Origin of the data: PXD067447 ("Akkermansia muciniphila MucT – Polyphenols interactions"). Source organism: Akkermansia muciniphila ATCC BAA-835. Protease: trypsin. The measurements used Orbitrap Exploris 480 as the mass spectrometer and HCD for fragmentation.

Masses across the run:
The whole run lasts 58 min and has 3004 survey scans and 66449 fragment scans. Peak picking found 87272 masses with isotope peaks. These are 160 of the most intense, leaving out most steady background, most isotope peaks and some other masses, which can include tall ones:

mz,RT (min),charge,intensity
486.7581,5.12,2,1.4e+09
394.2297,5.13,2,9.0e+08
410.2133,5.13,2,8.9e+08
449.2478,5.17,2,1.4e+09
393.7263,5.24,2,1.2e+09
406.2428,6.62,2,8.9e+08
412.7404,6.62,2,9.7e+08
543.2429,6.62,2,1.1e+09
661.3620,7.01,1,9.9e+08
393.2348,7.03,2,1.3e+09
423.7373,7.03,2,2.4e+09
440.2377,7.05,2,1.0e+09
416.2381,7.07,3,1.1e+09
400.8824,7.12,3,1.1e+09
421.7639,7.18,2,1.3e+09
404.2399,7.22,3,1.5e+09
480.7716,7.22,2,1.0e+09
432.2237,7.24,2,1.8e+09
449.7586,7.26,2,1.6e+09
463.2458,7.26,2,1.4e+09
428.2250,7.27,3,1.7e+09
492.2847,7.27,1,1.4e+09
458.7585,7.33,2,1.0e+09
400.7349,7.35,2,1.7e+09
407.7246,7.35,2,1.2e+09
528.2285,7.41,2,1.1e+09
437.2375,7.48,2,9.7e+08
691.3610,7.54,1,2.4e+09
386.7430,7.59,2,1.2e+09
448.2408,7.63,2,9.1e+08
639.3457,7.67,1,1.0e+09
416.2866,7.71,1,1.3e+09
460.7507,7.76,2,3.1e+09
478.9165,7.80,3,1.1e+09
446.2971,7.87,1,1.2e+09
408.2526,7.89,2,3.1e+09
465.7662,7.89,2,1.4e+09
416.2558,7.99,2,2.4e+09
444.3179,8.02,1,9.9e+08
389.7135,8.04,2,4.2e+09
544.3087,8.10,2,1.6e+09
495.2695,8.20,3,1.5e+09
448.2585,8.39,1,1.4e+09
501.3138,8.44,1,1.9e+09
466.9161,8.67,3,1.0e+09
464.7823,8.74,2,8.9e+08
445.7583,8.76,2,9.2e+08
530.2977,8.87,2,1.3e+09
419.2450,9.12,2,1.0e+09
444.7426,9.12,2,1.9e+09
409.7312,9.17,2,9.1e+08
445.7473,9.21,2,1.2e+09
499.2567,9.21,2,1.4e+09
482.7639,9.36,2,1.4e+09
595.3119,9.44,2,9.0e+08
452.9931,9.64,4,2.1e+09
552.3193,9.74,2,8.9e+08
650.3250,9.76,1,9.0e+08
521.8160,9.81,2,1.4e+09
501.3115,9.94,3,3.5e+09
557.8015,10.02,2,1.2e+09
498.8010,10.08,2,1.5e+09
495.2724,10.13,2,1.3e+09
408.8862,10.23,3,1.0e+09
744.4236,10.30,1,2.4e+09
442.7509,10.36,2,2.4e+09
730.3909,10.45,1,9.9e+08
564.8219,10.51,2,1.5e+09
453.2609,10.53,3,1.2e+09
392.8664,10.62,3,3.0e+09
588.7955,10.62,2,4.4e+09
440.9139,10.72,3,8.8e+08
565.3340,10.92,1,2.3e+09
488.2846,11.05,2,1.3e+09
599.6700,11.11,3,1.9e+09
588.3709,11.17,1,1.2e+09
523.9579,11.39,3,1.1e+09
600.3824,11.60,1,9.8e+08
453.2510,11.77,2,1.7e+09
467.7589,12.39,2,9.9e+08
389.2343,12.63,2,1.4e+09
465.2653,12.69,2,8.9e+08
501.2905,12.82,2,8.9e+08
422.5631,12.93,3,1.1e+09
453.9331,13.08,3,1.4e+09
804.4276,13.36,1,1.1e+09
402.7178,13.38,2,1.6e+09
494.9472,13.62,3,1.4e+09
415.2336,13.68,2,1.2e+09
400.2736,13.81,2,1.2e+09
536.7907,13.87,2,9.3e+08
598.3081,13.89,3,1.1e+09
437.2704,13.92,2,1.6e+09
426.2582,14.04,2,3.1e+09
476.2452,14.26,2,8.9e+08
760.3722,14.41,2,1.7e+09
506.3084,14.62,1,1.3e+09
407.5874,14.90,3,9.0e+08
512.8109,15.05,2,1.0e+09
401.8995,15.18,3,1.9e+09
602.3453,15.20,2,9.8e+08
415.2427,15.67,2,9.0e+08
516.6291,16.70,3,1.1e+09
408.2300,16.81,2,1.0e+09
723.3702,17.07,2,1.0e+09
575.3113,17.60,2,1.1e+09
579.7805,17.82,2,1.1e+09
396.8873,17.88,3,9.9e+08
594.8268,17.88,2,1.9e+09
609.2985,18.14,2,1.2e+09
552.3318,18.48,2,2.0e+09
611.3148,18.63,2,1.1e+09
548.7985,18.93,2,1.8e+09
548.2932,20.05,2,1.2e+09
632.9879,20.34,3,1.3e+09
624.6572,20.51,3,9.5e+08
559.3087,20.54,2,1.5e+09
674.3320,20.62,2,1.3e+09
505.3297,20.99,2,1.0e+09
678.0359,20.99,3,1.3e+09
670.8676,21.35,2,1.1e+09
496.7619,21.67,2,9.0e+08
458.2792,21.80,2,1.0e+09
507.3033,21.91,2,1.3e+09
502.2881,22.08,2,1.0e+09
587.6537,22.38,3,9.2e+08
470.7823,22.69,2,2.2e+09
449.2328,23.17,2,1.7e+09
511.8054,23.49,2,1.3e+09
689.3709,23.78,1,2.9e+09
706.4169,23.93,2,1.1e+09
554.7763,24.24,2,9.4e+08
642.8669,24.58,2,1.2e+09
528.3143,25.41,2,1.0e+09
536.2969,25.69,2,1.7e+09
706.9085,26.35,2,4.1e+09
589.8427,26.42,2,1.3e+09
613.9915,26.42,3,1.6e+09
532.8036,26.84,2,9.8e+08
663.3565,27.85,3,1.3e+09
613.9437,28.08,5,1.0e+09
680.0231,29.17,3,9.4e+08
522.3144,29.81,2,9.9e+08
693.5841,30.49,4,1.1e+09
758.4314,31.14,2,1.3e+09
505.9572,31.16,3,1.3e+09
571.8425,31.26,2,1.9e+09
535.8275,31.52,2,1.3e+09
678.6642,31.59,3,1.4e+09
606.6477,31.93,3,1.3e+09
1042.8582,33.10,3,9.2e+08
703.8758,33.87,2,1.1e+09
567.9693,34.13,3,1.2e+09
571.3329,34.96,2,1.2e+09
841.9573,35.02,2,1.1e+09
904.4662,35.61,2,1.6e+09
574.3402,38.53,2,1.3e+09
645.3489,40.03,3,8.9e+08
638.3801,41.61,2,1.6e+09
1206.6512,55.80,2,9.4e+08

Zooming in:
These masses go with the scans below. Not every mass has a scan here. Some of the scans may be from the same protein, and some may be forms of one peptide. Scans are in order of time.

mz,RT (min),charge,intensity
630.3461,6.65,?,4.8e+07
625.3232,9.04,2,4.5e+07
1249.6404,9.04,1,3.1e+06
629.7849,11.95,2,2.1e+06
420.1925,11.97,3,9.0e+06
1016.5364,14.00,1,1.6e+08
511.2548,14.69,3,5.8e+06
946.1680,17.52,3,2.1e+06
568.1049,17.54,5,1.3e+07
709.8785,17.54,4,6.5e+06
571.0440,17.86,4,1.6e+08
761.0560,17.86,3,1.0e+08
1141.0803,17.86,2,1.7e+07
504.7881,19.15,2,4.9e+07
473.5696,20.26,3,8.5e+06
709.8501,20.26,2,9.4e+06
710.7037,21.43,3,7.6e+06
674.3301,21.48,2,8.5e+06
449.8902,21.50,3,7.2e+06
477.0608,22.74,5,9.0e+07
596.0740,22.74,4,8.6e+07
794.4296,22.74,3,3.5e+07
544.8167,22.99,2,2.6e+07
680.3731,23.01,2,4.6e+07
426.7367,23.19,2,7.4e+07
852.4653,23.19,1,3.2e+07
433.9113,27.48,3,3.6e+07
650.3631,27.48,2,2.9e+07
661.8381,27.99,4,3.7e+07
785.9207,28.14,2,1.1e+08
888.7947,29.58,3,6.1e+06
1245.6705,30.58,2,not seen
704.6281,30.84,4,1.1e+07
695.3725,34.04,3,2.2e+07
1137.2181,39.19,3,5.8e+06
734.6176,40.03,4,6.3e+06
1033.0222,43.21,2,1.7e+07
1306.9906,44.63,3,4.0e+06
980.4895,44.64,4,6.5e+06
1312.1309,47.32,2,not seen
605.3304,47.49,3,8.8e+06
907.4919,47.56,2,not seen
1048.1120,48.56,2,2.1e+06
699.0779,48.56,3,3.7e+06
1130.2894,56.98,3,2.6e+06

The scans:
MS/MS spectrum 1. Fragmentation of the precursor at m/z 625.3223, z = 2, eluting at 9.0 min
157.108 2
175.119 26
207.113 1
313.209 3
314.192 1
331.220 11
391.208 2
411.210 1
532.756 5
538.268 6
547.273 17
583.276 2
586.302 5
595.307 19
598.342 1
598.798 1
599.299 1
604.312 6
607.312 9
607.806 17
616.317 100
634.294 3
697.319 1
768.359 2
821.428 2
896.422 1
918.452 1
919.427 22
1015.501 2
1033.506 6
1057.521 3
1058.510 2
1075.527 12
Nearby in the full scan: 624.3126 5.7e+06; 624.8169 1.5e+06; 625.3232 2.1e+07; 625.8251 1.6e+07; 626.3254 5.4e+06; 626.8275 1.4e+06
Peak identities: 157.108 (y1-H2O) | 175.119 (y1) | 207.113 (a2) | 313.209 (y2-H2O) | 314.192 (y2-NH3) | 331.220 (y2) | 391.208 (b3) | 538.268 (b9^2+) | 598.342 (y5-H2O) | 616.317 (precursor-H2O^2+) | 634.294 (b5) | 919.427 (b8) | 1057.521 (b9-H2O) | 1058.510 (b9-NH3) | 1075.527 (b9)
Plausible peptides:
1) SFRNEGIDRR [0.90]
Protein: Lysine--tRNA ligase (lysS, B2UQ97)

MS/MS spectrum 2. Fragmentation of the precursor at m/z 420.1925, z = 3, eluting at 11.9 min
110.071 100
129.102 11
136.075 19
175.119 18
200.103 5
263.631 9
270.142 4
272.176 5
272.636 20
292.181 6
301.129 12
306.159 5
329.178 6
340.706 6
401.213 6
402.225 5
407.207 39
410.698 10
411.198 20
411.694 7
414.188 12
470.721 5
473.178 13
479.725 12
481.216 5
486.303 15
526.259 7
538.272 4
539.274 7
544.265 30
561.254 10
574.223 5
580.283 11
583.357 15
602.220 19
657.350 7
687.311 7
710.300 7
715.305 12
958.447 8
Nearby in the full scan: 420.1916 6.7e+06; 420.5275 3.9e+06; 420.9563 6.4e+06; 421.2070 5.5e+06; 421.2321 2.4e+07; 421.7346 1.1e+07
Peak identities: 110.071 (Imm-H) | 136.075 (Imm-Y) | 175.119 (y1) | 263.631 (y4-H2O^2+) | 272.636 (y4^2+) | 301.129 (b2) | 306.159 (y2) | 329.178 (y5^2+) | 407.207 (y3) | 414.188 (precursor-H2O^3+) | 470.721 (y8-H2O^2+) | 473.178 (b4) | 479.725 (y8^2+) | 526.259 (y4-H2O) | 544.265 (y4) | 561.254 (y9^2+) | 574.223 (a5) | 602.220 (b5) | 657.350 (y5) | 687.311 (a6) | 715.305 (b6) | 958.447 (y8)
Plausible peptides:
1) HYGDELHTMR [0.99]
Protein: tRNA-dihydrouridine synthase (Amuc_1587, B2ULM0)
Another precursor seems to contribute: QSHGAVPPPTLR/3 at m/z 420.57, with 481.216 (b5) | 486.303 (y4) | 580.283 (b6) | 583.357 (y5)

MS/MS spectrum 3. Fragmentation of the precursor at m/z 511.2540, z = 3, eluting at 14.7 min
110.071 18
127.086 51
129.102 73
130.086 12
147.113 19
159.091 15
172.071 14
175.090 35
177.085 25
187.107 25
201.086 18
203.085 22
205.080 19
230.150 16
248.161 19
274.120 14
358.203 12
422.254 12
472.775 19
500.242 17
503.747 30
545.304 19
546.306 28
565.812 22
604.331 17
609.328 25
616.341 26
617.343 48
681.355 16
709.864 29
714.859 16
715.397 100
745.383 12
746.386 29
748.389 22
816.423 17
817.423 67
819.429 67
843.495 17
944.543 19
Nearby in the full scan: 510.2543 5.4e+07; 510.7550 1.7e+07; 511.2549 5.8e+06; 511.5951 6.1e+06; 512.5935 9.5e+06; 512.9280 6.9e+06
Peak identities: none made
Plausible peptides: unknown

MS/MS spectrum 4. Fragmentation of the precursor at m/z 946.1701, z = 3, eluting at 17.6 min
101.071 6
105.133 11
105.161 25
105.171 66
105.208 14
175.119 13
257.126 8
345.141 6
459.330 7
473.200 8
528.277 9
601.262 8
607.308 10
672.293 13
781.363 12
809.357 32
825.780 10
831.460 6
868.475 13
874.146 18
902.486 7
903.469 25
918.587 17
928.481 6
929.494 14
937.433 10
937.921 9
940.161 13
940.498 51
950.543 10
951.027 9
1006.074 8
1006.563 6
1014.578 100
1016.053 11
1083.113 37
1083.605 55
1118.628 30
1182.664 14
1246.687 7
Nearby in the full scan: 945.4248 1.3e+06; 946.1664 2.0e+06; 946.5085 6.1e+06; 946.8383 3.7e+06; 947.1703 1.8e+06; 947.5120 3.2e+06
Peak identities: 101.071 (Imm-Q) | 257.126 (internal QQ) | 345.141 (b3) | 459.330 (y4) | 473.200 (b4) | 601.262 (b5) | 672.293 (b6) | 781.363 (a7) | 809.357 (b7) | 831.460 (y22^3+) | 874.146 (y23^3+) | 940.161 (precursor-H2O^3+) | 940.498 (precursor-NH3^3+) | 1006.074 (y18-NH3^2+) | 1014.578 (y18^2+) | 1083.113 (y19^2+) | 1118.628 (y20^2+) | 1182.664 (y21^2+) | 1246.687 (y22^2+)
Plausible peptides:
1) SEQQQAHPTTTESELIAVRRDKLAK [0.90]
Protein: Lysine--tRNA ligase (lysS, B2UQ97)

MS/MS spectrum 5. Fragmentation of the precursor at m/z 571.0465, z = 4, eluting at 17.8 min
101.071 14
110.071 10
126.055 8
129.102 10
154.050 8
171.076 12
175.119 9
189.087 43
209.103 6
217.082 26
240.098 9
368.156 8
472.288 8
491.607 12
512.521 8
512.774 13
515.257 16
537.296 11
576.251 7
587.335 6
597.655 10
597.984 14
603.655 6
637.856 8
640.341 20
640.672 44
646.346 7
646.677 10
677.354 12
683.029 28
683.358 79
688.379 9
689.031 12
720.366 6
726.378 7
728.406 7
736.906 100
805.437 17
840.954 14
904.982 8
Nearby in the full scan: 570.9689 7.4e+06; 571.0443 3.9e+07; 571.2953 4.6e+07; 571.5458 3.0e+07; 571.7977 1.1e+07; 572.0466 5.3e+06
Compared with scan 4, this peptide measures about 555.33 Da lighter. Shifted by that mass, divided by the ion's charge: scan 4's y18^2+ to 736.906 (y13^2+ here), y19^2+ to 805.437 (y14^2+ here), y20^2+ to 840.954 (y15^2+ here), y21^2+ to 904.982 (y16^2+ here), y22^3+ to 646.346 (y17^3+ here).
Peak identities: 101.071 (Imm-Q) | 110.071 (Imm-H) | 175.119 (y1) | 189.087 (a2) | 209.103 (internal AH) | 217.082 (b2) | 472.288 (y8^2+) | 491.607 (y13^3+) | 537.296 (y14^3+) | 587.335 (y10^2+) | 603.655 (y16^3+) | 637.856 (y11^2+) | 646.346 (y17^3+) | 646.677 (y17^3+ isotope) | 688.379 (y12^2+) | 689.031 (y18^3+) | 736.906 (y13^2+) | 805.437 (y14^2+) | 840.954 (y15^2+) | 904.982 (y16^2+)
Plausible peptides:
1) SEQQQAHPTTTESELIAVRR [0.99]
Protein: Lysine--tRNA ligase (lysS, B2UQ97)

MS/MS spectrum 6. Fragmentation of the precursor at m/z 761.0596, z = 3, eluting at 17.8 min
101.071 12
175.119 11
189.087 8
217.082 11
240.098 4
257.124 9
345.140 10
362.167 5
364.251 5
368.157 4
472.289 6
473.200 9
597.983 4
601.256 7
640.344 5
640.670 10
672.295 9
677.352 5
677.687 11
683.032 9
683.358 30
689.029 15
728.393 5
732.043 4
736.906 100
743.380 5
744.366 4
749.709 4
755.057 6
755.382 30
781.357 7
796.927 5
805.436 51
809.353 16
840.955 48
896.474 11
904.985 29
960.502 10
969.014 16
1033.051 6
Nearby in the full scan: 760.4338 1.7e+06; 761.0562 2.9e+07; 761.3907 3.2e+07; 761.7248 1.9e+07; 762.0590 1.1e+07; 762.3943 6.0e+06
The same neutral mass as scan 5, in a different charge state and at about the same time. Shared peaks include that scan's b2, y1, y8^2+, y13^2+, y14^2+, y15^2+, y16^2+ and y18^3+.
Peak identities: 101.071 (Imm-Q) | 175.119 (y1) | 189.087 (a2) | 217.082 (b2) | 257.124 (internal QQ) | 345.140 (b3) | 364.251 (y6^2+) | 472.289 (y8^2+) | 473.200 (b4) | 601.256 (b5) | 672.295 (b6) | 689.029 (y18^3+) | 728.393 (y13-NH3^2+) | 732.043 (y19^3+) | 736.906 (y13^2+) | 755.057 (precursor-H2O^3+) | 755.382 (precursor-NH3^3+) | 781.357 (a7) | 796.927 (y14-NH3^2+) | 805.436 (y14^2+) | 809.353 (b7) | 840.955 (y15^2+) | 896.474 (y16-NH3^2+) | 904.985 (y16^2+) | 960.502 (y17-NH3^2+) | 969.014 (y17^2+) | 1033.051 (y18^2+)
Plausible peptides:
1) SEQQQAHPTTTESELIAVRR [0.90]
Protein: Lysine--tRNA ligase (lysS, B2UQ97)

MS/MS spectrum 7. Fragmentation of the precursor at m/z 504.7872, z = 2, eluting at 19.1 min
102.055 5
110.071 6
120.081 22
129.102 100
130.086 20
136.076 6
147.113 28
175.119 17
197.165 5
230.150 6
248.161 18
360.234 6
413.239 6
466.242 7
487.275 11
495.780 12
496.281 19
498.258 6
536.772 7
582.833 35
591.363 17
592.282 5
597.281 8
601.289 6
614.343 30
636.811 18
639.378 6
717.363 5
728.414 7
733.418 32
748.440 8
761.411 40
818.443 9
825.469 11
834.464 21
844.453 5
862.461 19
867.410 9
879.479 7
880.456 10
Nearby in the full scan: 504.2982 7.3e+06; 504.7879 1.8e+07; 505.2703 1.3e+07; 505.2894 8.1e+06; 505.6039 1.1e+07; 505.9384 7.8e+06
Peak identities: 120.081 (Imm-F) | 129.102 (y1-H2O) | 130.086 (y1-NH3) | 147.113 (y1) | 230.150 (y2-H2O) | 248.161 (y2) | 495.780 (precursor-H2O^2+) | 614.343 (b6) | 733.418 (a7) | 761.411 (b7) | 834.464 (a8) | 844.453 (b8-H2O) | 862.461 (b8)
Plausible peptides:
1) RLMVGGFTK [0.90]
Protein: Lysine--tRNA ligase (lysS, B2UQ97)

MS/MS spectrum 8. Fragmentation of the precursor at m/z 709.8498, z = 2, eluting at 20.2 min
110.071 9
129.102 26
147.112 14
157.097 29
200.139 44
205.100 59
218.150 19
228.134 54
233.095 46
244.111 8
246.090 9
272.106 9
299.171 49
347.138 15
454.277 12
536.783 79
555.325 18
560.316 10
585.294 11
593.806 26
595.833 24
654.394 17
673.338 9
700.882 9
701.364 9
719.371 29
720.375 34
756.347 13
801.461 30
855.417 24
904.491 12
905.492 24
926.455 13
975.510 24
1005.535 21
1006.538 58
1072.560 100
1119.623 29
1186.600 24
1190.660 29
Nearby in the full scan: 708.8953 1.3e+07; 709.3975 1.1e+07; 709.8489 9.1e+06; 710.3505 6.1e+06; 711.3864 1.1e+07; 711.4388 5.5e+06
Peak identities: 110.071 (Imm-H) | 129.102 (y1-H2O) | 147.112 (y1) | 200.139 (y2-H2O) | 205.100 (a2) | 218.150 (y2) | 233.095 (b2) | 244.111 (internal PC[Propionamide]-CO) | 246.090 (internal MN) | 272.106 (internal PC[Propionamide]) | 347.138 (b3) | 454.277 (y4) | 536.783 (y9^2+) | 555.325 (y5) | 585.294 (y10-NH3^2+) | 593.806 (y10^2+) | 654.394 (y6) | 756.347 (internal PC[Propionamide]FVTH) | 801.461 (y7) | 975.510 (y8) | 1072.560 (y9) | 1186.600 (y10)
Plausible peptides:
1) TMNPC[Propionamide]FVTHVAK [0.90]
Protein: Lysine--tRNA ligase (lysS, B2UQ97)

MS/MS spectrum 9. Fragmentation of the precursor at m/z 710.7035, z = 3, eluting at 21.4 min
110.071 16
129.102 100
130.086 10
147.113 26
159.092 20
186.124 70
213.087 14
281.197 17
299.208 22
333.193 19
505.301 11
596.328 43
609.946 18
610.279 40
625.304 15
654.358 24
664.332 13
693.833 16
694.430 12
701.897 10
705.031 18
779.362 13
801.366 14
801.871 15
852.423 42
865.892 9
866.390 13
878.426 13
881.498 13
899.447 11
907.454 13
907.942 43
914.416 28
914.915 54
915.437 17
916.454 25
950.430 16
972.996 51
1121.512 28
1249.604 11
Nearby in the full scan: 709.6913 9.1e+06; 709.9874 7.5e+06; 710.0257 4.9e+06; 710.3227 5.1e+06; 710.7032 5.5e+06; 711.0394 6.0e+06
Peak identities: 110.071 (Imm-H) | 129.102 (y1-H2O) | 130.086 (y1-NH3) | 147.113 (y1) | 159.092 (Imm-W) | 186.124 (b2) | 281.197 (b3-H2O) | 299.208 (b3) | 333.193 (y2) | 505.301 (b9^2+) | 625.304 (y10^2+) | 664.332 (y5) | 693.833 (y11^2+) | 705.031 (precursor-NH3^3+) | 779.362 (y6) | 852.423 (y14^2+) | 878.426 (y7) | 881.498 (b8) | 907.454 (y15-H2O^2+) | 907.942 (y15-NH3^2+) | 916.454 (y15^2+) | 972.996 (y16^2+) | 1121.512 (y9) | 1249.604 (y10)
Plausible peptides:
1) GKIQGFLHKNEVDETTWK [0.99]
Protein: Lysine--tRNA ligase (lysS, B2UQ97)

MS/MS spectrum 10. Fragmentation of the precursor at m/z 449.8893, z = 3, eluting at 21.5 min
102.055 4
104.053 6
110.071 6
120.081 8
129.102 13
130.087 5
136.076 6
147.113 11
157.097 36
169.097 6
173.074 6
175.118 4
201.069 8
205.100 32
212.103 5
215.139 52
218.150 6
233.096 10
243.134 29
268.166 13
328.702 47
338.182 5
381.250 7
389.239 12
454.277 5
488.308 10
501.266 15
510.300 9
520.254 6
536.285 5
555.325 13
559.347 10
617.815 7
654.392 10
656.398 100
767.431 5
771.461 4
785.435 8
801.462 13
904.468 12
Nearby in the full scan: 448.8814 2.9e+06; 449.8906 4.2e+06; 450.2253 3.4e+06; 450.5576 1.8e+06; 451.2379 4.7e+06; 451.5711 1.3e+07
Against scan 8, the neutral mass is about 71.04 Da lighter. The peaks in common include that scan's b2, y1, y2, y4, y5, y6 and y7. Moved by the same mass, divided by the ion's charge: scan 8's y8 to 904.468, y9^2+ to 501.266.
Peak identities: 104.053 (Imm-M) | 110.071 (Imm-H) | 120.081 (Imm-F) | 129.102 (y1-H2O) | 130.087 (y1-NH3) | 147.113 (y1) | 205.100 (a2) | 218.150 (y2) | 233.096 (b2) | 338.182 (internal VTH) | 454.277 (y4) | 501.266 (y9^2+) | 555.325 (y5) | 654.392 (y6) | 801.462 (y7) | 904.468 (y8)
Plausible peptides:
1) TMNPCFVTHVAK [0.99]
Protein: Lysine--tRNA ligase (lysS, B2UQ97)

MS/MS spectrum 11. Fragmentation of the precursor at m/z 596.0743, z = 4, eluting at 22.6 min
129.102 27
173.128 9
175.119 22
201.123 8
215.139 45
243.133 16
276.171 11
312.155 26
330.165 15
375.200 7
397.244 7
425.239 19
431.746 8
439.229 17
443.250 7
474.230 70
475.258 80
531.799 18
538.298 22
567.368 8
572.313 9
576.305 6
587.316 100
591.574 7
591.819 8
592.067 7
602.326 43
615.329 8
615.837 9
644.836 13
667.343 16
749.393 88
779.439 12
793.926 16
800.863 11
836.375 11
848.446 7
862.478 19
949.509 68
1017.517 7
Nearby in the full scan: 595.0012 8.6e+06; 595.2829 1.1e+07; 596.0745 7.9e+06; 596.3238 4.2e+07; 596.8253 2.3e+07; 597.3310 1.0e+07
Peak identities: 173.128 (a2) | 175.119 (y1) | 201.123 (b2) | 439.229 (y3) | 538.298 (y4) | 572.313 (b15^3+) | 576.305 (y10^2+) | 591.574 (precursor-H2O^4+) | 591.819 (precursor-NH3^4+) | 592.067 (precursor-NH3^4+ isotope) | 615.329 (b16^3+) | 615.837 (b10^2+) | 644.836 (y11^2+) | 667.343 (y5) | 779.439 (b7) | 793.926 (b14^2+)
Plausible peptides:
1) SLRPLPDKWHGLADKEVTYR [0.99]
Protein: Lysine--tRNA ligase (lysS, B2UQ97)
Another precursor seems to contribute: EISIFKPSDR/2 at m/z 596.32, with 243.133 (b2) | 330.165 (b3) | 443.250 (b4) | 474.230 (y4) | 602.326 (y5) | 749.393 (y6) | 862.478 (y7) | 949.509 (y8) | 1017.517 (b9)

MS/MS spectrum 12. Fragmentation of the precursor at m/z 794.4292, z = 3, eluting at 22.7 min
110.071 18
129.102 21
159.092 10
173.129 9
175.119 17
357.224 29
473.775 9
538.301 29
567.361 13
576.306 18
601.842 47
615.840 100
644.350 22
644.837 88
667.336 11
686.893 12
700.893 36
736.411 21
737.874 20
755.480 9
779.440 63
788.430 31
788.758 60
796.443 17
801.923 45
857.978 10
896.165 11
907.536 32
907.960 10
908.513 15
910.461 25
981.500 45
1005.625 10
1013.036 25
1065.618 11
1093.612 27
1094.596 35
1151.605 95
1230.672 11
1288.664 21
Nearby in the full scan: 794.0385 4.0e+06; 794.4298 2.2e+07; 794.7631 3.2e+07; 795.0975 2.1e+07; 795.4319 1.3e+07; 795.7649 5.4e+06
The same neutral mass as scan 11, in a different charge state and at about the same time. Shared peaks include that scan's b7, b10^2+, y1, y4, y5, y10^2+ and y11^2+.
Peak identities: 110.071 (Imm-H) | 159.092 (Imm-W) | 173.129 (a2) | 175.119 (y1) | 357.224 (b3) | 538.301 (y4) | 567.361 (b5) | 576.306 (y10^2+) | 615.840 (b10^2+) | 644.350 (b11^2+) | 644.837 (y11^2+) | 667.336 (y5) | 700.893 (b12^2+) | 736.411 (b13^2+) | 737.874 (y12^2+) | 779.440 (b7) | 788.430 (precursor-H2O^3+) | 788.758 (precursor-NH3^3+) | 801.923 (y13^2+) | 857.978 (b15^2+) | 907.536 (b8) | 907.960 (y15^2+) | 910.461 (y7) | 981.500 (y8) | 1013.036 (y17^2+) | 1065.618 (a9) | 1093.612 (b9) | 1151.605 (y10) | 1230.672 (b10) | 1288.664 (y11)
Plausible peptides:
1) SLRPLPDKWHGLADKEVTYR [0.99]
Protein: Lysine--tRNA ligase (lysS, B2UQ97)

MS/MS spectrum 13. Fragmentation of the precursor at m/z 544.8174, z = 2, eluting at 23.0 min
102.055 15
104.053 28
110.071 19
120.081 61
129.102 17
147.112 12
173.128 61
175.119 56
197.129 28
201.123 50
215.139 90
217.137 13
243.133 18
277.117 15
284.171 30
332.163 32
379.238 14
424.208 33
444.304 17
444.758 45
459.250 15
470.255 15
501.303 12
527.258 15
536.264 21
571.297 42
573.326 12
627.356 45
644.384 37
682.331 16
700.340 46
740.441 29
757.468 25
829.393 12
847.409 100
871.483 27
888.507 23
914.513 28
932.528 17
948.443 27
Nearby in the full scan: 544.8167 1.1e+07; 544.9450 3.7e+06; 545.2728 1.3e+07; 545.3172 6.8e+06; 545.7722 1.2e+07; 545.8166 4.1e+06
Peak identities: 102.055 (Imm-E) | 104.053 (Imm-M) | 173.128 (a2) | 175.119 (y1) | 201.123 (b2) | 215.139 (internal EI-CO) | 243.133 (internal EI) | 332.163 (b3) | 379.238 (y6^2+) | 444.304 (y3) | 444.758 (y7^2+) | 501.303 (y8^2+) | 627.356 (y5-NH3) | 644.384 (y5) | 740.441 (y6-NH3) | 757.468 (y6) | 871.483 (y7-NH3) | 888.507 (y7) | 914.513 (b8)
Plausible peptides:
1) SLMIAEIRR [0.99]
Protein: Lysine--tRNA ligase (lysS, B2UQ97)

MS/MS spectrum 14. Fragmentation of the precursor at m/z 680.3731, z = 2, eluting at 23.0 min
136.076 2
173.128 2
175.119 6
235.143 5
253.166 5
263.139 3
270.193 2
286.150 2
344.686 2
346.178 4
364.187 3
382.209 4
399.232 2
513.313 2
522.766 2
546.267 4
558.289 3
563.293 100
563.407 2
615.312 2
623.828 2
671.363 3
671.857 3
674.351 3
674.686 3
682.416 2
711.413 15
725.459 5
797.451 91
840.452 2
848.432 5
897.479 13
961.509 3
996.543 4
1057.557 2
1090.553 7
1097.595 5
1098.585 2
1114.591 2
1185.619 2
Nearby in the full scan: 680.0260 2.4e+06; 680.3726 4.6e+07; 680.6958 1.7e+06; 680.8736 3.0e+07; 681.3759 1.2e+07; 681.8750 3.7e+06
Peak identities: 136.076 (Imm-Y) | 175.119 (y1) | 253.166 (b2-NH3) | 270.193 (b2) | 286.150 (y3-NH3) | 382.209 (b3-NH3) | 399.232 (b3) | 546.267 (y5-NH3) | 563.293 (y5) | 615.312 (y11-NH3^2+) | 623.828 (y11^2+) | 671.363 (precursor-H2O^2+) | 671.857 (precursor-NH3^2+) | 682.416 (b6) | 797.451 (b7) | 848.432 (y8) | 961.509 (y9) | 1057.557 (b9) | 1090.553 (y10) | 1114.591 (b10) | 1185.619 (b11)
Plausible peptides:
1) IRELGIDPYGAR [0.99]
Protein: Lysine--tRNA ligase (lysS, B2UQ97)
Another precursor seems to contribute: VYTVGEPTPLQR/2 at m/z 680.37, with 263.139 (b2) | 364.187 (b3) | 513.313 (y4) | 711.413 (y6) | 840.452 (y7) | 897.479 (y8) | 996.543 (y9) | 1097.595 (y10)

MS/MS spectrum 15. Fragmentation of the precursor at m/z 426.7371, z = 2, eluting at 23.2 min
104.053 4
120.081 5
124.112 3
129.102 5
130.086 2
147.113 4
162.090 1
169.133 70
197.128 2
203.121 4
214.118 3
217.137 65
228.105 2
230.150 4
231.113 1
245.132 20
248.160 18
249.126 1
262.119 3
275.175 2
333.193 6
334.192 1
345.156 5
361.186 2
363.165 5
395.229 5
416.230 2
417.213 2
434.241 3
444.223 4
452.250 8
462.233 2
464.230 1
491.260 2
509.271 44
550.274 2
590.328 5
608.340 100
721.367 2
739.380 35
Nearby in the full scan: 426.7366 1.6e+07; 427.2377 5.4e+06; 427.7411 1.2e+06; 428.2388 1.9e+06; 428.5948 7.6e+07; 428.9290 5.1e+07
Peak identities: 104.053 (Imm-M) | 120.081 (Imm-F) | 129.102 (y1-H2O) | 130.086 (y1-NH3) | 147.113 (y1) | 214.118 (internal VGG) | 217.137 (a2) | 230.150 (y2-H2O) | 231.113 (internal FT-H2O) | 245.132 (b2) | 248.160 (y2) | 249.126 (internal FT) | 262.119 (internal GGF) | 345.156 (internal MVGG) | 361.186 (y7-H2O^2+) | 363.165 (internal GGFT) | 395.229 (y3) | 434.241 (y4-H2O) | 452.250 (y4) | 491.260 (y5-H2O) | 509.271 (y5) | 590.328 (y6-H2O) | 608.340 (y6) | 721.367 (y7-H2O) | 739.380 (y7)
Plausible peptides:
1) LMVGGFTK [0.99]
Protein: Lysine--tRNA ligase (lysS, B2UQ97)

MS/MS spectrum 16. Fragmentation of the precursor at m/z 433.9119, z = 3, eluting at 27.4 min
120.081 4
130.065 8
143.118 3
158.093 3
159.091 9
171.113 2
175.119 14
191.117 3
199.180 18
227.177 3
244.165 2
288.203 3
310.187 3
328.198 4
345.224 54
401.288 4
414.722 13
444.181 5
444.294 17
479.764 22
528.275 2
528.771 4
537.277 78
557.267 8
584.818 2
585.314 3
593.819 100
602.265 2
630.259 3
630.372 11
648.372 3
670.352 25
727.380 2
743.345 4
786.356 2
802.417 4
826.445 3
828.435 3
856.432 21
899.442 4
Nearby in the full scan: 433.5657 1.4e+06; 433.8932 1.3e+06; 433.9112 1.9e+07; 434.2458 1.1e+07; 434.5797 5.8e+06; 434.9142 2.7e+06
Peak identities: 143.118 (internal GI-CO) | 158.093 (y1-NH3) | 159.091 (Imm-W) | 171.113 (internal GI) | 175.119 (y1) | 199.180 (a2) | 227.177 (b2) | 288.203 (y2) | 328.198 (y3-NH3) | 345.224 (y3) | 444.181 (internal DRGD) | 444.294 (y4) | 479.764 (y8^2+) | 528.275 (y9-H2O^2+) | 537.277 (y9^2+) | 584.818 (y10-H2O^2+) | 585.314 (y10-H2O^2+ isotope) | 593.819 (y10^2+) | 630.372 (y5) | 670.352 (b6) | 802.417 (y7) | 828.435 (a7) | 856.432 (b7)
Plausible peptides:
1) LLDRGDWVGIR [0.99]
Protein: Lysine--tRNA ligase (lysS, B2UQ97)

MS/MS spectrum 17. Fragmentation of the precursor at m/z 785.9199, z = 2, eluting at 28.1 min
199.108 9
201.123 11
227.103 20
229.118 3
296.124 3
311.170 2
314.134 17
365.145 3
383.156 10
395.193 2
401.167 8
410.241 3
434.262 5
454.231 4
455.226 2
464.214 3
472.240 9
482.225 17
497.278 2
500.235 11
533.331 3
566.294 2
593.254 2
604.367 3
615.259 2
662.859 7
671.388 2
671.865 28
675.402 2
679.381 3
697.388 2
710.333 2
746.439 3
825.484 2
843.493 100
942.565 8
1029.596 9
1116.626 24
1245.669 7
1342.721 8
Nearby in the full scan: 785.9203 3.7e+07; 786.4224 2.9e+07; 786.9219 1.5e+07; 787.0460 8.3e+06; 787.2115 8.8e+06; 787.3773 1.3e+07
Peak identities: none made
Plausible peptides: unknown

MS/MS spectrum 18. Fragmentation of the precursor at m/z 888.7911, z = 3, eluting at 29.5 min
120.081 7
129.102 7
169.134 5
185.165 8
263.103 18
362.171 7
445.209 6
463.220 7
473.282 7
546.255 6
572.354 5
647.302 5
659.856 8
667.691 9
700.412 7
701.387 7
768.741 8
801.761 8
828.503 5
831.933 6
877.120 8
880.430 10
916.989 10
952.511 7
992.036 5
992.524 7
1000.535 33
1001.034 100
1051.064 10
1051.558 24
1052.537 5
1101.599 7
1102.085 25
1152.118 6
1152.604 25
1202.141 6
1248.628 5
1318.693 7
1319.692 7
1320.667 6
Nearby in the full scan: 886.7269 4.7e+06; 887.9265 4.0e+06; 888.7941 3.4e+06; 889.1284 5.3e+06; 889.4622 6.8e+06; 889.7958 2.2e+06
Peak identities: 120.081 (Imm-F) | 263.103 (b2) | 362.171 (b3) | 445.209 (b4-H2O) | 463.220 (b4) | 473.282 (y5) | 546.255 (b5-H2O) | 572.354 (y6) | 647.302 (b6-H2O) | 700.412 (y7) | 828.503 (y8) | 992.036 (y19-NH3^2+) | 1000.535 (y19^2+) | 1051.064 (y20^2+) | 1051.558 (y20^2+ isotope) | 1101.599 (y21^2+) | 1152.118 (y22^2+)
Plausible peptides:
1) FDVTTTPAGLKADFQEDKQVAVAGR [0.90]
Protein: Lysine--tRNA ligase (lysS, B2UQ97)

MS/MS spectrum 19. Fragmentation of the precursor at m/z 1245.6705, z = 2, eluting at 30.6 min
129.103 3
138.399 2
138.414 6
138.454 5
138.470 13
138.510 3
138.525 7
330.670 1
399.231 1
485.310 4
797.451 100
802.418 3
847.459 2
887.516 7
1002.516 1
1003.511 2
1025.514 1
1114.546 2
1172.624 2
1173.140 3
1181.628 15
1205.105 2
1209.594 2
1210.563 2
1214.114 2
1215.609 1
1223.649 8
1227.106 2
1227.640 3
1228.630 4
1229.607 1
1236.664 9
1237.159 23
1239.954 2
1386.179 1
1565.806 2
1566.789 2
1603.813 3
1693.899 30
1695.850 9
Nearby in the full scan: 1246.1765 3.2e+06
Relative to scan 14, this peptide measures about 1130.59 Da heavier. Shared peaks include that scan's b3 and b7. Moved by the same mass: that scan's y5 to 1693.899 (y16 here).
Peak identities: 129.103 (y1-H2O) | 399.231 (b3) | 485.310 (y5) | 797.451 (b7) | 802.418 (b14^2+) | 847.459 (y16^2+) | 887.516 (y9) | 1003.511 (b18^2+) | 1172.624 (b22^2+) | 1236.664 (precursor-H2O^2+) | 1237.159 (precursor-NH3^2+) | 1603.813 (b14) | 1693.899 (y16)
Plausible peptides:
1) IRELGIDPYGARFDVTTTPAGLK [0.60]
2) another sequence or form [0.40]
Protein: Lysine--tRNA ligase (lysS, B2UQ97), if the peptide is right

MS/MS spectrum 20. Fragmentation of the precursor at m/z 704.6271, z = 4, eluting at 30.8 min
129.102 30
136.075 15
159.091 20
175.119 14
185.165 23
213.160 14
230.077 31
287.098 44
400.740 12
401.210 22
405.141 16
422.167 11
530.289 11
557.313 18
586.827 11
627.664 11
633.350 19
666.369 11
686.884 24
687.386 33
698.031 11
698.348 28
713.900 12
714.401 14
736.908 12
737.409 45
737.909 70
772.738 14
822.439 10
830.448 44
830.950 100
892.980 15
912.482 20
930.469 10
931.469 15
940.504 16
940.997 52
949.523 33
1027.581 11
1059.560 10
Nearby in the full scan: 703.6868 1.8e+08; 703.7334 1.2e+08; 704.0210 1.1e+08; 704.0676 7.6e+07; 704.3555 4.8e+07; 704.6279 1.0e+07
Peak identities: 129.102 (y1-H2O) | 159.091 (Imm-W) | 530.289 (y9^2+) | 586.827 (y10^2+) | 822.439 (b13^2+) | 1059.560 (y9)
Plausible peptides:
1) NEVDETTWKLWKLLDRGDWIGIK [0.35]
2) another sequence or form [0.65]
Protein: a variant or close relative of Lysine--tRNA ligase (lysS, B2UQ97), if the peptide is right

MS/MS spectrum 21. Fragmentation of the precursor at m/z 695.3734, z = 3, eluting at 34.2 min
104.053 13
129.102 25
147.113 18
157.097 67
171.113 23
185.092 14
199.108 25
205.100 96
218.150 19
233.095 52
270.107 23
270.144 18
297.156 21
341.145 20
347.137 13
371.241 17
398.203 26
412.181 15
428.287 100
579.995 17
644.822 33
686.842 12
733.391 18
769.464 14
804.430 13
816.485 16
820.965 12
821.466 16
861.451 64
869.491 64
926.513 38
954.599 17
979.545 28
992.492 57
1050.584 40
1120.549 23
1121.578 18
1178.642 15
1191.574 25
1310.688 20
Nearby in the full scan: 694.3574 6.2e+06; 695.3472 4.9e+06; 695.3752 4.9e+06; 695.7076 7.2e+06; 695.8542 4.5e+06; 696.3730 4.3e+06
Compared with scan 10, the neutral mass is about 736.45 Da heavier. Shared peaks include that scan's b2, y1 and y2. Shifted by that mass, divided by the ion's charge: scan 10's y9^2+ to 869.491 (y16^2+ here).
Peak identities: 104.053 (Imm-M) | 129.102 (y1-H2O) | 147.113 (y1) | 205.100 (a2) | 218.150 (y2) | 233.095 (b2) | 347.137 (b3) | 428.287 (y4) | 579.995 (y16^3+) | 769.464 (y14^2+) | 820.965 (y15^2+) | 821.466 (y15^2+ isotope) | 869.491 (y16^2+) | 926.513 (y17^2+) | 954.599 (y9)
Plausible peptides:
1) TMNPCFVTHVAKDLVPLAK [0.90]
Protein: Lysine--tRNA ligase (lysS, B2UQ97)
Another precursor seems to contribute: TPAQMGAALAEAMK/2 at m/z 695.34, with 199.108 (b2) | 270.144 (b3) | 398.203 (b4) | 733.391 (y7) | 804.430 (y8) | 861.451 (y9) | 992.492 (y10) | 1120.549 (y11)

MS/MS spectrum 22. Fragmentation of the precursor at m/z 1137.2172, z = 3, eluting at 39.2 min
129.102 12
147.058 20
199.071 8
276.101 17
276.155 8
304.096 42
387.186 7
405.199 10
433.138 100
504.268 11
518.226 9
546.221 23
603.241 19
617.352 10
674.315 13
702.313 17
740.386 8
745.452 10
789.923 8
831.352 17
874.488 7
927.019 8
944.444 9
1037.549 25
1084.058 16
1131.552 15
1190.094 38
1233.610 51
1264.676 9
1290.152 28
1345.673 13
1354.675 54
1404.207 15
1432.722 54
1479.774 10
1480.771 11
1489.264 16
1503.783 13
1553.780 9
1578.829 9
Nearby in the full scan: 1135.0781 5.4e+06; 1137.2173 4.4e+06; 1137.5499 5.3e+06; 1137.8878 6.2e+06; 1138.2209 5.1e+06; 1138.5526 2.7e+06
Peak identities: 129.102 (y1-H2O) | 147.058 (a1) | 276.101 (a2) | 276.155 (y2) | 304.096 (b2) | 387.186 (y3-H2O) | 405.199 (y3) | 433.138 (b3) | 504.268 (y4) | 518.226 (a4) | 546.221 (b4) | 603.241 (b5) | 617.352 (y5) | 674.315 (a6) | 702.313 (b6) | 740.386 (y12^2+) | 745.452 (y6) | 789.923 (y13^2+) | 831.352 (b7) | 874.488 (y7) | 944.444 (b8) | 1037.549 (y8) | 1084.058 (y18^2+) | 1131.552 (precursor-NH3^3+) | 1190.094 (y20^2+) | 1233.610 (y21^2+) | 1264.676 (y10) | 1290.152 (y22^2+) | 1345.673 (y23-H2O^2+) | 1354.675 (y23^2+) | 1404.207 (y24^2+) | 1432.722 (y25^2+) | 1479.774 (y12) | 1480.771 (y12 isotope) | 1489.264 (y26^2+) | 1553.780 (y27^2+) | 1578.829 (y13)
Plausible peptides:
1) C[Propionamide]EELGVEISPDMKDVDVSQQVYEKLVEEK [0.75]
2) another sequence or form [0.25]
Protein: Lysine--tRNA ligase (lysS, B2UQ97), if the peptide is right

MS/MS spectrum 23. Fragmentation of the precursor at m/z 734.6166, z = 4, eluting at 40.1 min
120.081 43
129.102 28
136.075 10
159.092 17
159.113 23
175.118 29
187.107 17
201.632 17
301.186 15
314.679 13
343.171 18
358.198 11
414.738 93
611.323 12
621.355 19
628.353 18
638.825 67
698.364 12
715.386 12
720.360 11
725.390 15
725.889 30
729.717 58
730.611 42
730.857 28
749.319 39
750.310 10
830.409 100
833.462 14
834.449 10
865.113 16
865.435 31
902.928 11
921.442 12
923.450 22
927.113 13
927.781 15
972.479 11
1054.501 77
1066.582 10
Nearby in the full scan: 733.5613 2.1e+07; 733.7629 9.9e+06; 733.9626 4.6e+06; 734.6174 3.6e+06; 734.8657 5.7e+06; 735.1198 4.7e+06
Peak identities: 120.081 (Imm-F) | 136.075 (Imm-Y) | 159.092 (Imm-W) | 175.118 (y1) | 201.632 (y3^2+) | 314.679 (y5^2+) | 343.171 (b3) | 358.198 (y6^2+) | 414.738 (y7^2+) | 611.323 (y5-NH3) | 628.353 (y5) | 638.825 (y10^2+) | 698.364 (y6-NH3) | 715.386 (y6) | 729.717 (y19^3+) | 749.319 (b6) | 830.409 (b15^2+) | 865.113 (y22^3+) | 902.928 (y16^2+) | 923.450 (b16^2+) | 927.113 (y24^3+) | 972.479 (y17-NH3^2+) | 1054.501 (b18^2+)
Plausible peptides:
1) RADYQDLIRGVAGEDWFDISPEARR [0.90]
Protein: Lysine--tRNA ligase (lysS, B2UQ97)

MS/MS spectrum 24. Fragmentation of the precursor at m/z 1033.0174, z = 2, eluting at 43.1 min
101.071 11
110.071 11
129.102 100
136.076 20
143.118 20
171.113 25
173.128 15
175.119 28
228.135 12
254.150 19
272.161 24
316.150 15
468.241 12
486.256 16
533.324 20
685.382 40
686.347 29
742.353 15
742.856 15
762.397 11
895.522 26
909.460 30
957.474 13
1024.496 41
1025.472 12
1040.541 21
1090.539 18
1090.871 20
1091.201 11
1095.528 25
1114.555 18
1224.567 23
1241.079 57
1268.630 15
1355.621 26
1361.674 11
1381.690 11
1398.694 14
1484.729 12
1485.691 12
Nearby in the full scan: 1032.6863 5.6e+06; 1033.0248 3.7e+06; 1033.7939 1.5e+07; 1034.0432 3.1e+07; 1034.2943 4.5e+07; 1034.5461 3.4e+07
Peak identities: none made
Plausible peptides: unassigned

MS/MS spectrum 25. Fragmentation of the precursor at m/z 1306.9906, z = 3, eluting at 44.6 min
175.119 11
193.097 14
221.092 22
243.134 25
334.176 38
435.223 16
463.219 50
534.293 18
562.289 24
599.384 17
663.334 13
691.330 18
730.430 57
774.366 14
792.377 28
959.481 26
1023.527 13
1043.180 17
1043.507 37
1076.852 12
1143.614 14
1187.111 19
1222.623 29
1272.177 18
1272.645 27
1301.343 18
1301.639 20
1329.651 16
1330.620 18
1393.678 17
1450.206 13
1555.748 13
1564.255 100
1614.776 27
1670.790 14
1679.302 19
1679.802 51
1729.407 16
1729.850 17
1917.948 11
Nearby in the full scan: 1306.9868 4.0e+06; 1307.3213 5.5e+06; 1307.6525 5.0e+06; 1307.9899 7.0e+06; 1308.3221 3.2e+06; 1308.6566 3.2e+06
Peak identities: 175.119 (y1) | 193.097 (a2) | 221.092 (b2) | 243.134 (internal LE) | 334.176 (b3) | 435.223 (a4) | 463.219 (b4) | 534.293 (a5) | 562.289 (b5) | 599.384 (y5) | 663.334 (a6) | 691.330 (b6) | 730.430 (y6) | 774.366 (b7-H2O) | 792.377 (b7) | 959.481 (y16^2+) | 1023.527 (y17^2+) | 1143.614 (y10) | 1187.111 (y22^2+) | 1222.623 (y23^2+) | 1917.948 (y16)
Plausible peptides:
1) GYLEVETPMLQDVAGGAAAKPFETYHNALDMPLTLR [0.90]
Protein: Lysine--tRNA ligase (lysS, B2UQ97)

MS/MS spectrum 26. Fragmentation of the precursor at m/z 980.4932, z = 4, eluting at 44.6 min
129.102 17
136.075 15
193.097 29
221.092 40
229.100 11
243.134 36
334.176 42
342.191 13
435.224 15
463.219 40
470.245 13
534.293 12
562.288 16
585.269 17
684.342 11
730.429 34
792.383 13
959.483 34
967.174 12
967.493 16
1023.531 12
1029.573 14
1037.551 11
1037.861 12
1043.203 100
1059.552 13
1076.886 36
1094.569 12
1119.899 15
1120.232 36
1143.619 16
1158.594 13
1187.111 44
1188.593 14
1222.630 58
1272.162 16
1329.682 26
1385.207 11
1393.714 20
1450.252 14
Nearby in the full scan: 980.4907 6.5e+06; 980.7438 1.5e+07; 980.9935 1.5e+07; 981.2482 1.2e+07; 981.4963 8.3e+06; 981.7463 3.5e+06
Same neutral mass as scan 25, in a different charge state and at about the same time. Shared peaks include that scan's b5, b7, y6, y10, y16^2+, y17^2+, y22^2+ and y23^2+.
Peak identities: 136.075 (Imm-Y) | 193.097 (a2) | 221.092 (b2) | 229.100 (internal PM) | 243.134 (internal LE) | 334.176 (b3) | 435.224 (a4) | 463.219 (b4) | 470.245 (internal PMLQ) | 534.293 (a5) | 562.288 (b5) | 585.269 (internal PMLQD) | 684.342 (internal PMLQDV) | 730.429 (y6) | 792.383 (b7) | 959.483 (y16^2+) | 967.174 (y27^3+) | 1023.531 (y17^2+) | 1029.573 (y9) | 1043.203 (y29^3+) | 1076.886 (y30^3+) | 1094.569 (y19^2+) | 1119.899 (y31^3+) | 1120.232 (y31^3+ isotope) | 1143.619 (y10) | 1158.594 (y21^2+) | 1187.111 (y22^2+) | 1222.630 (y23^2+) | 1272.162 (y24^2+) | 1329.682 (y25^2+) | 1385.207 (y26-NH3^2+) | 1393.714 (y26^2+) | 1450.252 (y27^2+)
Plausible peptides:
1) GYLEVETPMLQDVAGGAAAKPFETYHNALDMPLTLR [0.99]
Protein: Lysine--tRNA ligase (lysS, B2UQ97)

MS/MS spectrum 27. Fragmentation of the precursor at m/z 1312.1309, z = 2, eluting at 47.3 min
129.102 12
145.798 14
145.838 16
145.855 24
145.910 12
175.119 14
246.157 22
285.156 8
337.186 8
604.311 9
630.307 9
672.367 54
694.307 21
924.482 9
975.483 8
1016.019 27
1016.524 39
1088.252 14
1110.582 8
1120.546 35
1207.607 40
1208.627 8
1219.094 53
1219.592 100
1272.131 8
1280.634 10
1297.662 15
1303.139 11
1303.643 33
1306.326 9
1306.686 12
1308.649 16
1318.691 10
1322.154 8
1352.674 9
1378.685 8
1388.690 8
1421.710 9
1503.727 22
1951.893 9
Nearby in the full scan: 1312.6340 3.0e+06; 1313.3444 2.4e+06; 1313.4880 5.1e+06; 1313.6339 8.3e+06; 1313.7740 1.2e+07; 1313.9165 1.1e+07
Peak identities: 175.119 (y1) | 246.157 (y2) | 285.156 (internal GVAG) | 672.367 (y6) | 975.483 (b8) | 1016.019 (y18^2+) | 1016.524 (y18^2+ isotope) | 1120.546 (y9) | 1219.094 (y21^2+) | 1219.592 (y21^2+ isotope) | 1303.139 (precursor-H2O^2+) | 1303.643 (precursor-H2O^2+ isotope) | 1388.690 (b13) | 1503.727 (b14) | 1951.893 (b17)
Plausible peptides:
1) ADYQDLIRGVAGEDWFDISPEAR [0.90]
Protein: Lysine--tRNA ligase (lysS, B2UQ97)

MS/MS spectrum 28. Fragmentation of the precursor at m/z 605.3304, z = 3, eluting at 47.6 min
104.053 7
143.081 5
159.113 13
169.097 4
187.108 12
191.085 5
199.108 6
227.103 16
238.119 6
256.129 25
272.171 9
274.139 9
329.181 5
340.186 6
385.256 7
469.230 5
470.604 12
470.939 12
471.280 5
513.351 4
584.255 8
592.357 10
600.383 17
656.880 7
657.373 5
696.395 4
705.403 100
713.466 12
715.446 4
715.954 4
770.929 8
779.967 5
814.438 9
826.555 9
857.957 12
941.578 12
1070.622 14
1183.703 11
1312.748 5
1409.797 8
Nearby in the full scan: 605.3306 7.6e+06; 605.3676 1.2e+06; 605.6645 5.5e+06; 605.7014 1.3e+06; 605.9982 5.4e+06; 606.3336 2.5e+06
Peak identities: 104.053 (Imm-M) | 159.113 (a2) | 169.097 (b2-H2O) | 187.108 (b2) | 199.108 (internal PE-CO) | 227.103 (internal PE) | 256.129 (b3-H2O) | 272.171 (y2) | 274.139 (b3) | 340.186 (internal PEL) | 385.256 (y3) | 469.230 (internal PELE) | 513.351 (y4) | 584.255 (internal PELED) | 592.357 (y10^2+) | 600.383 (y5) | 656.880 (y11^2+) | 696.395 (y12-H2O^2+) | 705.403 (y12^2+) | 713.466 (y6) | 770.929 (y13^2+) | 814.438 (y14^2+) | 826.555 (y7) | 857.957 (y15^2+) | 941.578 (y8) | 1070.622 (y9) | 1183.703 (y10) | 1312.748 (y11) | 1409.797 (y12)
Plausible peptides:
1) VSSMPELEDLLSKLPR [0.99]
Protein: tRNA-dihydrouridine synthase (Amuc_1587, B2ULM0)

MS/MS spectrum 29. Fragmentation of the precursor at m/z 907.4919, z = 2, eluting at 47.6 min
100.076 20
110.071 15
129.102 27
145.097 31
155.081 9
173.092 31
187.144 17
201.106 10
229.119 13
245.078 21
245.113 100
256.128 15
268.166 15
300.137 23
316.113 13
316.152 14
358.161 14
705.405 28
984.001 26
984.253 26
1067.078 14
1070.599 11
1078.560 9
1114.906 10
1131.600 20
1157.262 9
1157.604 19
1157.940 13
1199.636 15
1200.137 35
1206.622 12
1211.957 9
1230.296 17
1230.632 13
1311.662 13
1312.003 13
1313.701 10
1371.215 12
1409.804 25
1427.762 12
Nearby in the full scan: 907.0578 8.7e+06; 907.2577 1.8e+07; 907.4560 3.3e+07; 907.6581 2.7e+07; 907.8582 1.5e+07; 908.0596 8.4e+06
Peak identities: 256.128 (b3-H2O) | 705.405 (y12^2+) | 1409.804 (y12)
Plausible peptides:
1) VSSMPELEDLLSKLPR [0.60]
2) another sequence or form [0.40]
Protein: tRNA-dihydrouridine synthase (Amuc_1587, B2ULM0), if the peptide is right

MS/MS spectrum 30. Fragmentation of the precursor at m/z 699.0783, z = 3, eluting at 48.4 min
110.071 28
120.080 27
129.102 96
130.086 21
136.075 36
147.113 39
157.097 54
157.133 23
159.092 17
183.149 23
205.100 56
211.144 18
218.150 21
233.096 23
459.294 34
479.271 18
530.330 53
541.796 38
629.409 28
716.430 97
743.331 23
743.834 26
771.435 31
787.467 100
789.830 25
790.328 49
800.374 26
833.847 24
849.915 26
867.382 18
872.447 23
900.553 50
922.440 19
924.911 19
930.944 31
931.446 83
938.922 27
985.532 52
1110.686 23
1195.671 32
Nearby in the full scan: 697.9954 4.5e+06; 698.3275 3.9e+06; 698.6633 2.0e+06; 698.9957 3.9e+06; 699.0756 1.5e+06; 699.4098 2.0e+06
Peak identities: 129.102 (y1-H2O) | 130.086 (y1-NH3) | 147.113 (y1) | 157.097 (internal GV) | 183.149 (internal LP-CO) | 211.144 (internal LP) | 459.294 (y5) | 530.330 (y6) | 541.796 (b11^2+) | 716.430 (y8) | 787.467 (y9) | 872.447 (b9) | 900.553 (y10) | 985.532 (b10) | 1110.686 (y12) | 1195.671 (b12)
Plausible peptides:
1) NGGSSLLKDLPLLASVAGGVVK [0.90]
Protein: tRNA-dihydrouridine synthase (Amuc_1587, B2ULM0)

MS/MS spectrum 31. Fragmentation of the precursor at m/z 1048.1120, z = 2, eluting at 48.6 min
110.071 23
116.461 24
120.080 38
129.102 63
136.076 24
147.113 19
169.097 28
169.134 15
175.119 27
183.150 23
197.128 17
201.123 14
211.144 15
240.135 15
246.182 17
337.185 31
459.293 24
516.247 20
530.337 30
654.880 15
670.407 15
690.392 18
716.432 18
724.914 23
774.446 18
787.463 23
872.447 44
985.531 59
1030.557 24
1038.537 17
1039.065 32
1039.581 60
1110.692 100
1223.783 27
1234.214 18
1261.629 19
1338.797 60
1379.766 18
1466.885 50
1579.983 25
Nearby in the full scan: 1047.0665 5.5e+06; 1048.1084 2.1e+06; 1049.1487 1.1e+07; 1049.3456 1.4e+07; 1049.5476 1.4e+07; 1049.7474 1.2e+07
The same neutral mass as scan 30, in a different charge state and at about the same time. Recurring here: scan 30's b9, b10, y1, y5, y6, y8, y9 and y12.
Peak identities: 129.102 (y1-H2O) | 147.113 (y1) | 183.150 (internal LP-CO) | 201.123 (internal SL) | 211.144 (internal LP) | 246.182 (y2) | 459.293 (y5) | 516.247 (b6) | 530.337 (y6) | 654.880 (b13^2+) | 690.392 (b14^2+) | 716.432 (y8) | 724.914 (b15-H2O^2+) | 774.446 (b16-H2O^2+) | 787.463 (y9) | 872.447 (b9) | 985.531 (b10) | 1039.581 (precursor-NH3^2+) | 1110.692 (y12) | 1223.783 (y13) | 1338.797 (y14) | 1379.766 (b14) | 1466.885 (y15) | 1579.983 (y16)
Plausible peptides:
1) NGGSSLLKDLPLLASVAGGVVK [0.99]
Protein: tRNA-dihydrouridine synthase (Amuc_1587, B2ULM0)

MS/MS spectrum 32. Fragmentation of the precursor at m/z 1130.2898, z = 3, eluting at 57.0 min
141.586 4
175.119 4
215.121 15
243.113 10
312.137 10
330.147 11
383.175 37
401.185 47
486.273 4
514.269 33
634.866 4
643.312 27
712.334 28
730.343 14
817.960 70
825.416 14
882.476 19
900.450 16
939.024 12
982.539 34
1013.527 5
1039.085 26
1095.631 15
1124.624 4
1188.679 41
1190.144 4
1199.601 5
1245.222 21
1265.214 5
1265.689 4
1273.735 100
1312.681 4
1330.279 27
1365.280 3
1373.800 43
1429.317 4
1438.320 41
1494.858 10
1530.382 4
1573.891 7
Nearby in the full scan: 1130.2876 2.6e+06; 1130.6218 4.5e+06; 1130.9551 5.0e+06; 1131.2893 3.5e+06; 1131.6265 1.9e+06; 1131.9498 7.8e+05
Peak identities: none made
Plausible peptides: no peptide assigned

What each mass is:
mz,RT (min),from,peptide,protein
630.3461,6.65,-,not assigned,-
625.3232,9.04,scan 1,SFRNEGIDRR,lysS
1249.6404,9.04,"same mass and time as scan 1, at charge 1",SFRNEGIDRR,lysS
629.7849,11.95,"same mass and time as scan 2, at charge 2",HYGDELHTMR,tRNA-dihydrouridine synthase (B2ULM0)
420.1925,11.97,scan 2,HYGDELHTMR,tRNA-dihydrouridine synthase (B2ULM0)
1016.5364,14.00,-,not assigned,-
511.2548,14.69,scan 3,not assigned,-
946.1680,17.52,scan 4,SEQQQAHPTTTESELIAVRRDKLAK,lysS
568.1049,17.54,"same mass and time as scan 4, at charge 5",SEQQQAHPTTTESELIAVRRDKLAK,lysS
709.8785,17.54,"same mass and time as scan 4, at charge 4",SEQQQAHPTTTESELIAVRRDKLAK,lysS
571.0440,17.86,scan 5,SEQQQAHPTTTESELIAVRR,lysS
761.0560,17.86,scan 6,SEQQQAHPTTTESELIAVRR,lysS
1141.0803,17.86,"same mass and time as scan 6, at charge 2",SEQQQAHPTTTESELIAVRR,lysS
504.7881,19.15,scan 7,RLMVGGFTK,lysS
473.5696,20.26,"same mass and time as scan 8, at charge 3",TMNPC[Propionamide]FVTHVAK,lysS
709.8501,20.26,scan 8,TMNPC[Propionamide]FVTHVAK,lysS
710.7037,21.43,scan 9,GKIQGFLHKNEVDETTWK,lysS
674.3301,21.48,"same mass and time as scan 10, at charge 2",TMNPCFVTHVAK,lysS
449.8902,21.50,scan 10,TMNPCFVTHVAK,lysS
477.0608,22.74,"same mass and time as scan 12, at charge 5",SLRPLPDKWHGLADKEVTYR,lysS
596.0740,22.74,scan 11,SLRPLPDKWHGLADKEVTYR,lysS
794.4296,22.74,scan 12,SLRPLPDKWHGLADKEVTYR,lysS
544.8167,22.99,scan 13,SLMIAEIRR,lysS
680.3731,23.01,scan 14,IRELGIDPYGAR,lysS
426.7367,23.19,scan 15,LMVGGFTK,lysS
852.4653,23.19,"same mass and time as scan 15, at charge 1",LMVGGFTK,lysS
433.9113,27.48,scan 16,LLDRGDWVGIR,lysS
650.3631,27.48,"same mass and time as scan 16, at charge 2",LLDRGDWVGIR,lysS
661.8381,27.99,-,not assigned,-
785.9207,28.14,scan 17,not assigned,-
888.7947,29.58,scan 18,FDVTTTPAGLKADFQEDKQVAVAGR,lysS
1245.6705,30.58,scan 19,IRELGIDPYGARFDVTTTPAGLK (uncertain),"lysS, if the peptide is right"
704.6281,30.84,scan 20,NEVDETTWKLWKLLDRGDWIGIK (only a guess),"a variant or close relative of lysS, if the peptide is right"
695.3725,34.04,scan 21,TMNPCFVTHVAKDLVPLAK,lysS
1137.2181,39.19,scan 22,C[Propionamide]EELGVEISPDMKDVDVSQQVYEKLVEEK (uncertain),"lysS, if the peptide is right"
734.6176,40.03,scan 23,RADYQDLIRGVAGEDWFDISPEARR,lysS
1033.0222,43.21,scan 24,not assigned,-
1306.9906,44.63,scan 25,GYLEVETPMLQDVAGGAAAKPFETYHNALDMPLTLR,lysS
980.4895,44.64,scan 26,GYLEVETPMLQDVAGGAAAKPFETYHNALDMPLTLR,lysS
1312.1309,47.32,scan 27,ADYQDLIRGVAGEDWFDISPEAR,lysS
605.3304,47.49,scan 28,VSSMPELEDLLSKLPR,tRNA-dihydrouridine synthase (B2ULM0)
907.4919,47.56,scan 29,VSSMPELEDLLSKLPR (uncertain),"tRNA-dihydrouridine synthase (B2ULM0), if the peptide is right"
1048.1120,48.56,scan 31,NGGSSLLKDLPLLASVAGGVVK,tRNA-dihydrouridine synthase (B2ULM0)
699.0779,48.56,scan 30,NGGSSLLKDLPLLASVAGGVVK,tRNA-dihydrouridine synthase (B2ULM0)
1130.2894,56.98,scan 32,not assigned,-

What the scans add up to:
- Scans 1, 4, 5, 6, 7, 8, 9, 10, 11, 12, 13, 14, 15, 16, 18, 21, 23, 25, 26 and 27: 16 peptides of Lysine--tRNA ligase (lysS, B2UQ97). These scans cover residues 2-63, 83-100, 104-114, 138-157, 177-185, 191-226, 235-243, 250-259, 321-345 and 377-395 of its 493 residues. Scans 19, 20 and 22 may belong here too.
- Scans 2, 28, 30 and 31: 3 peptides of tRNA-dihydrouridine synthase (Amuc_1587, B2ULM0). These scans cover residues 117-138, 281-290 and 316-331 of its 334 residues. Scan 29 may belong here too.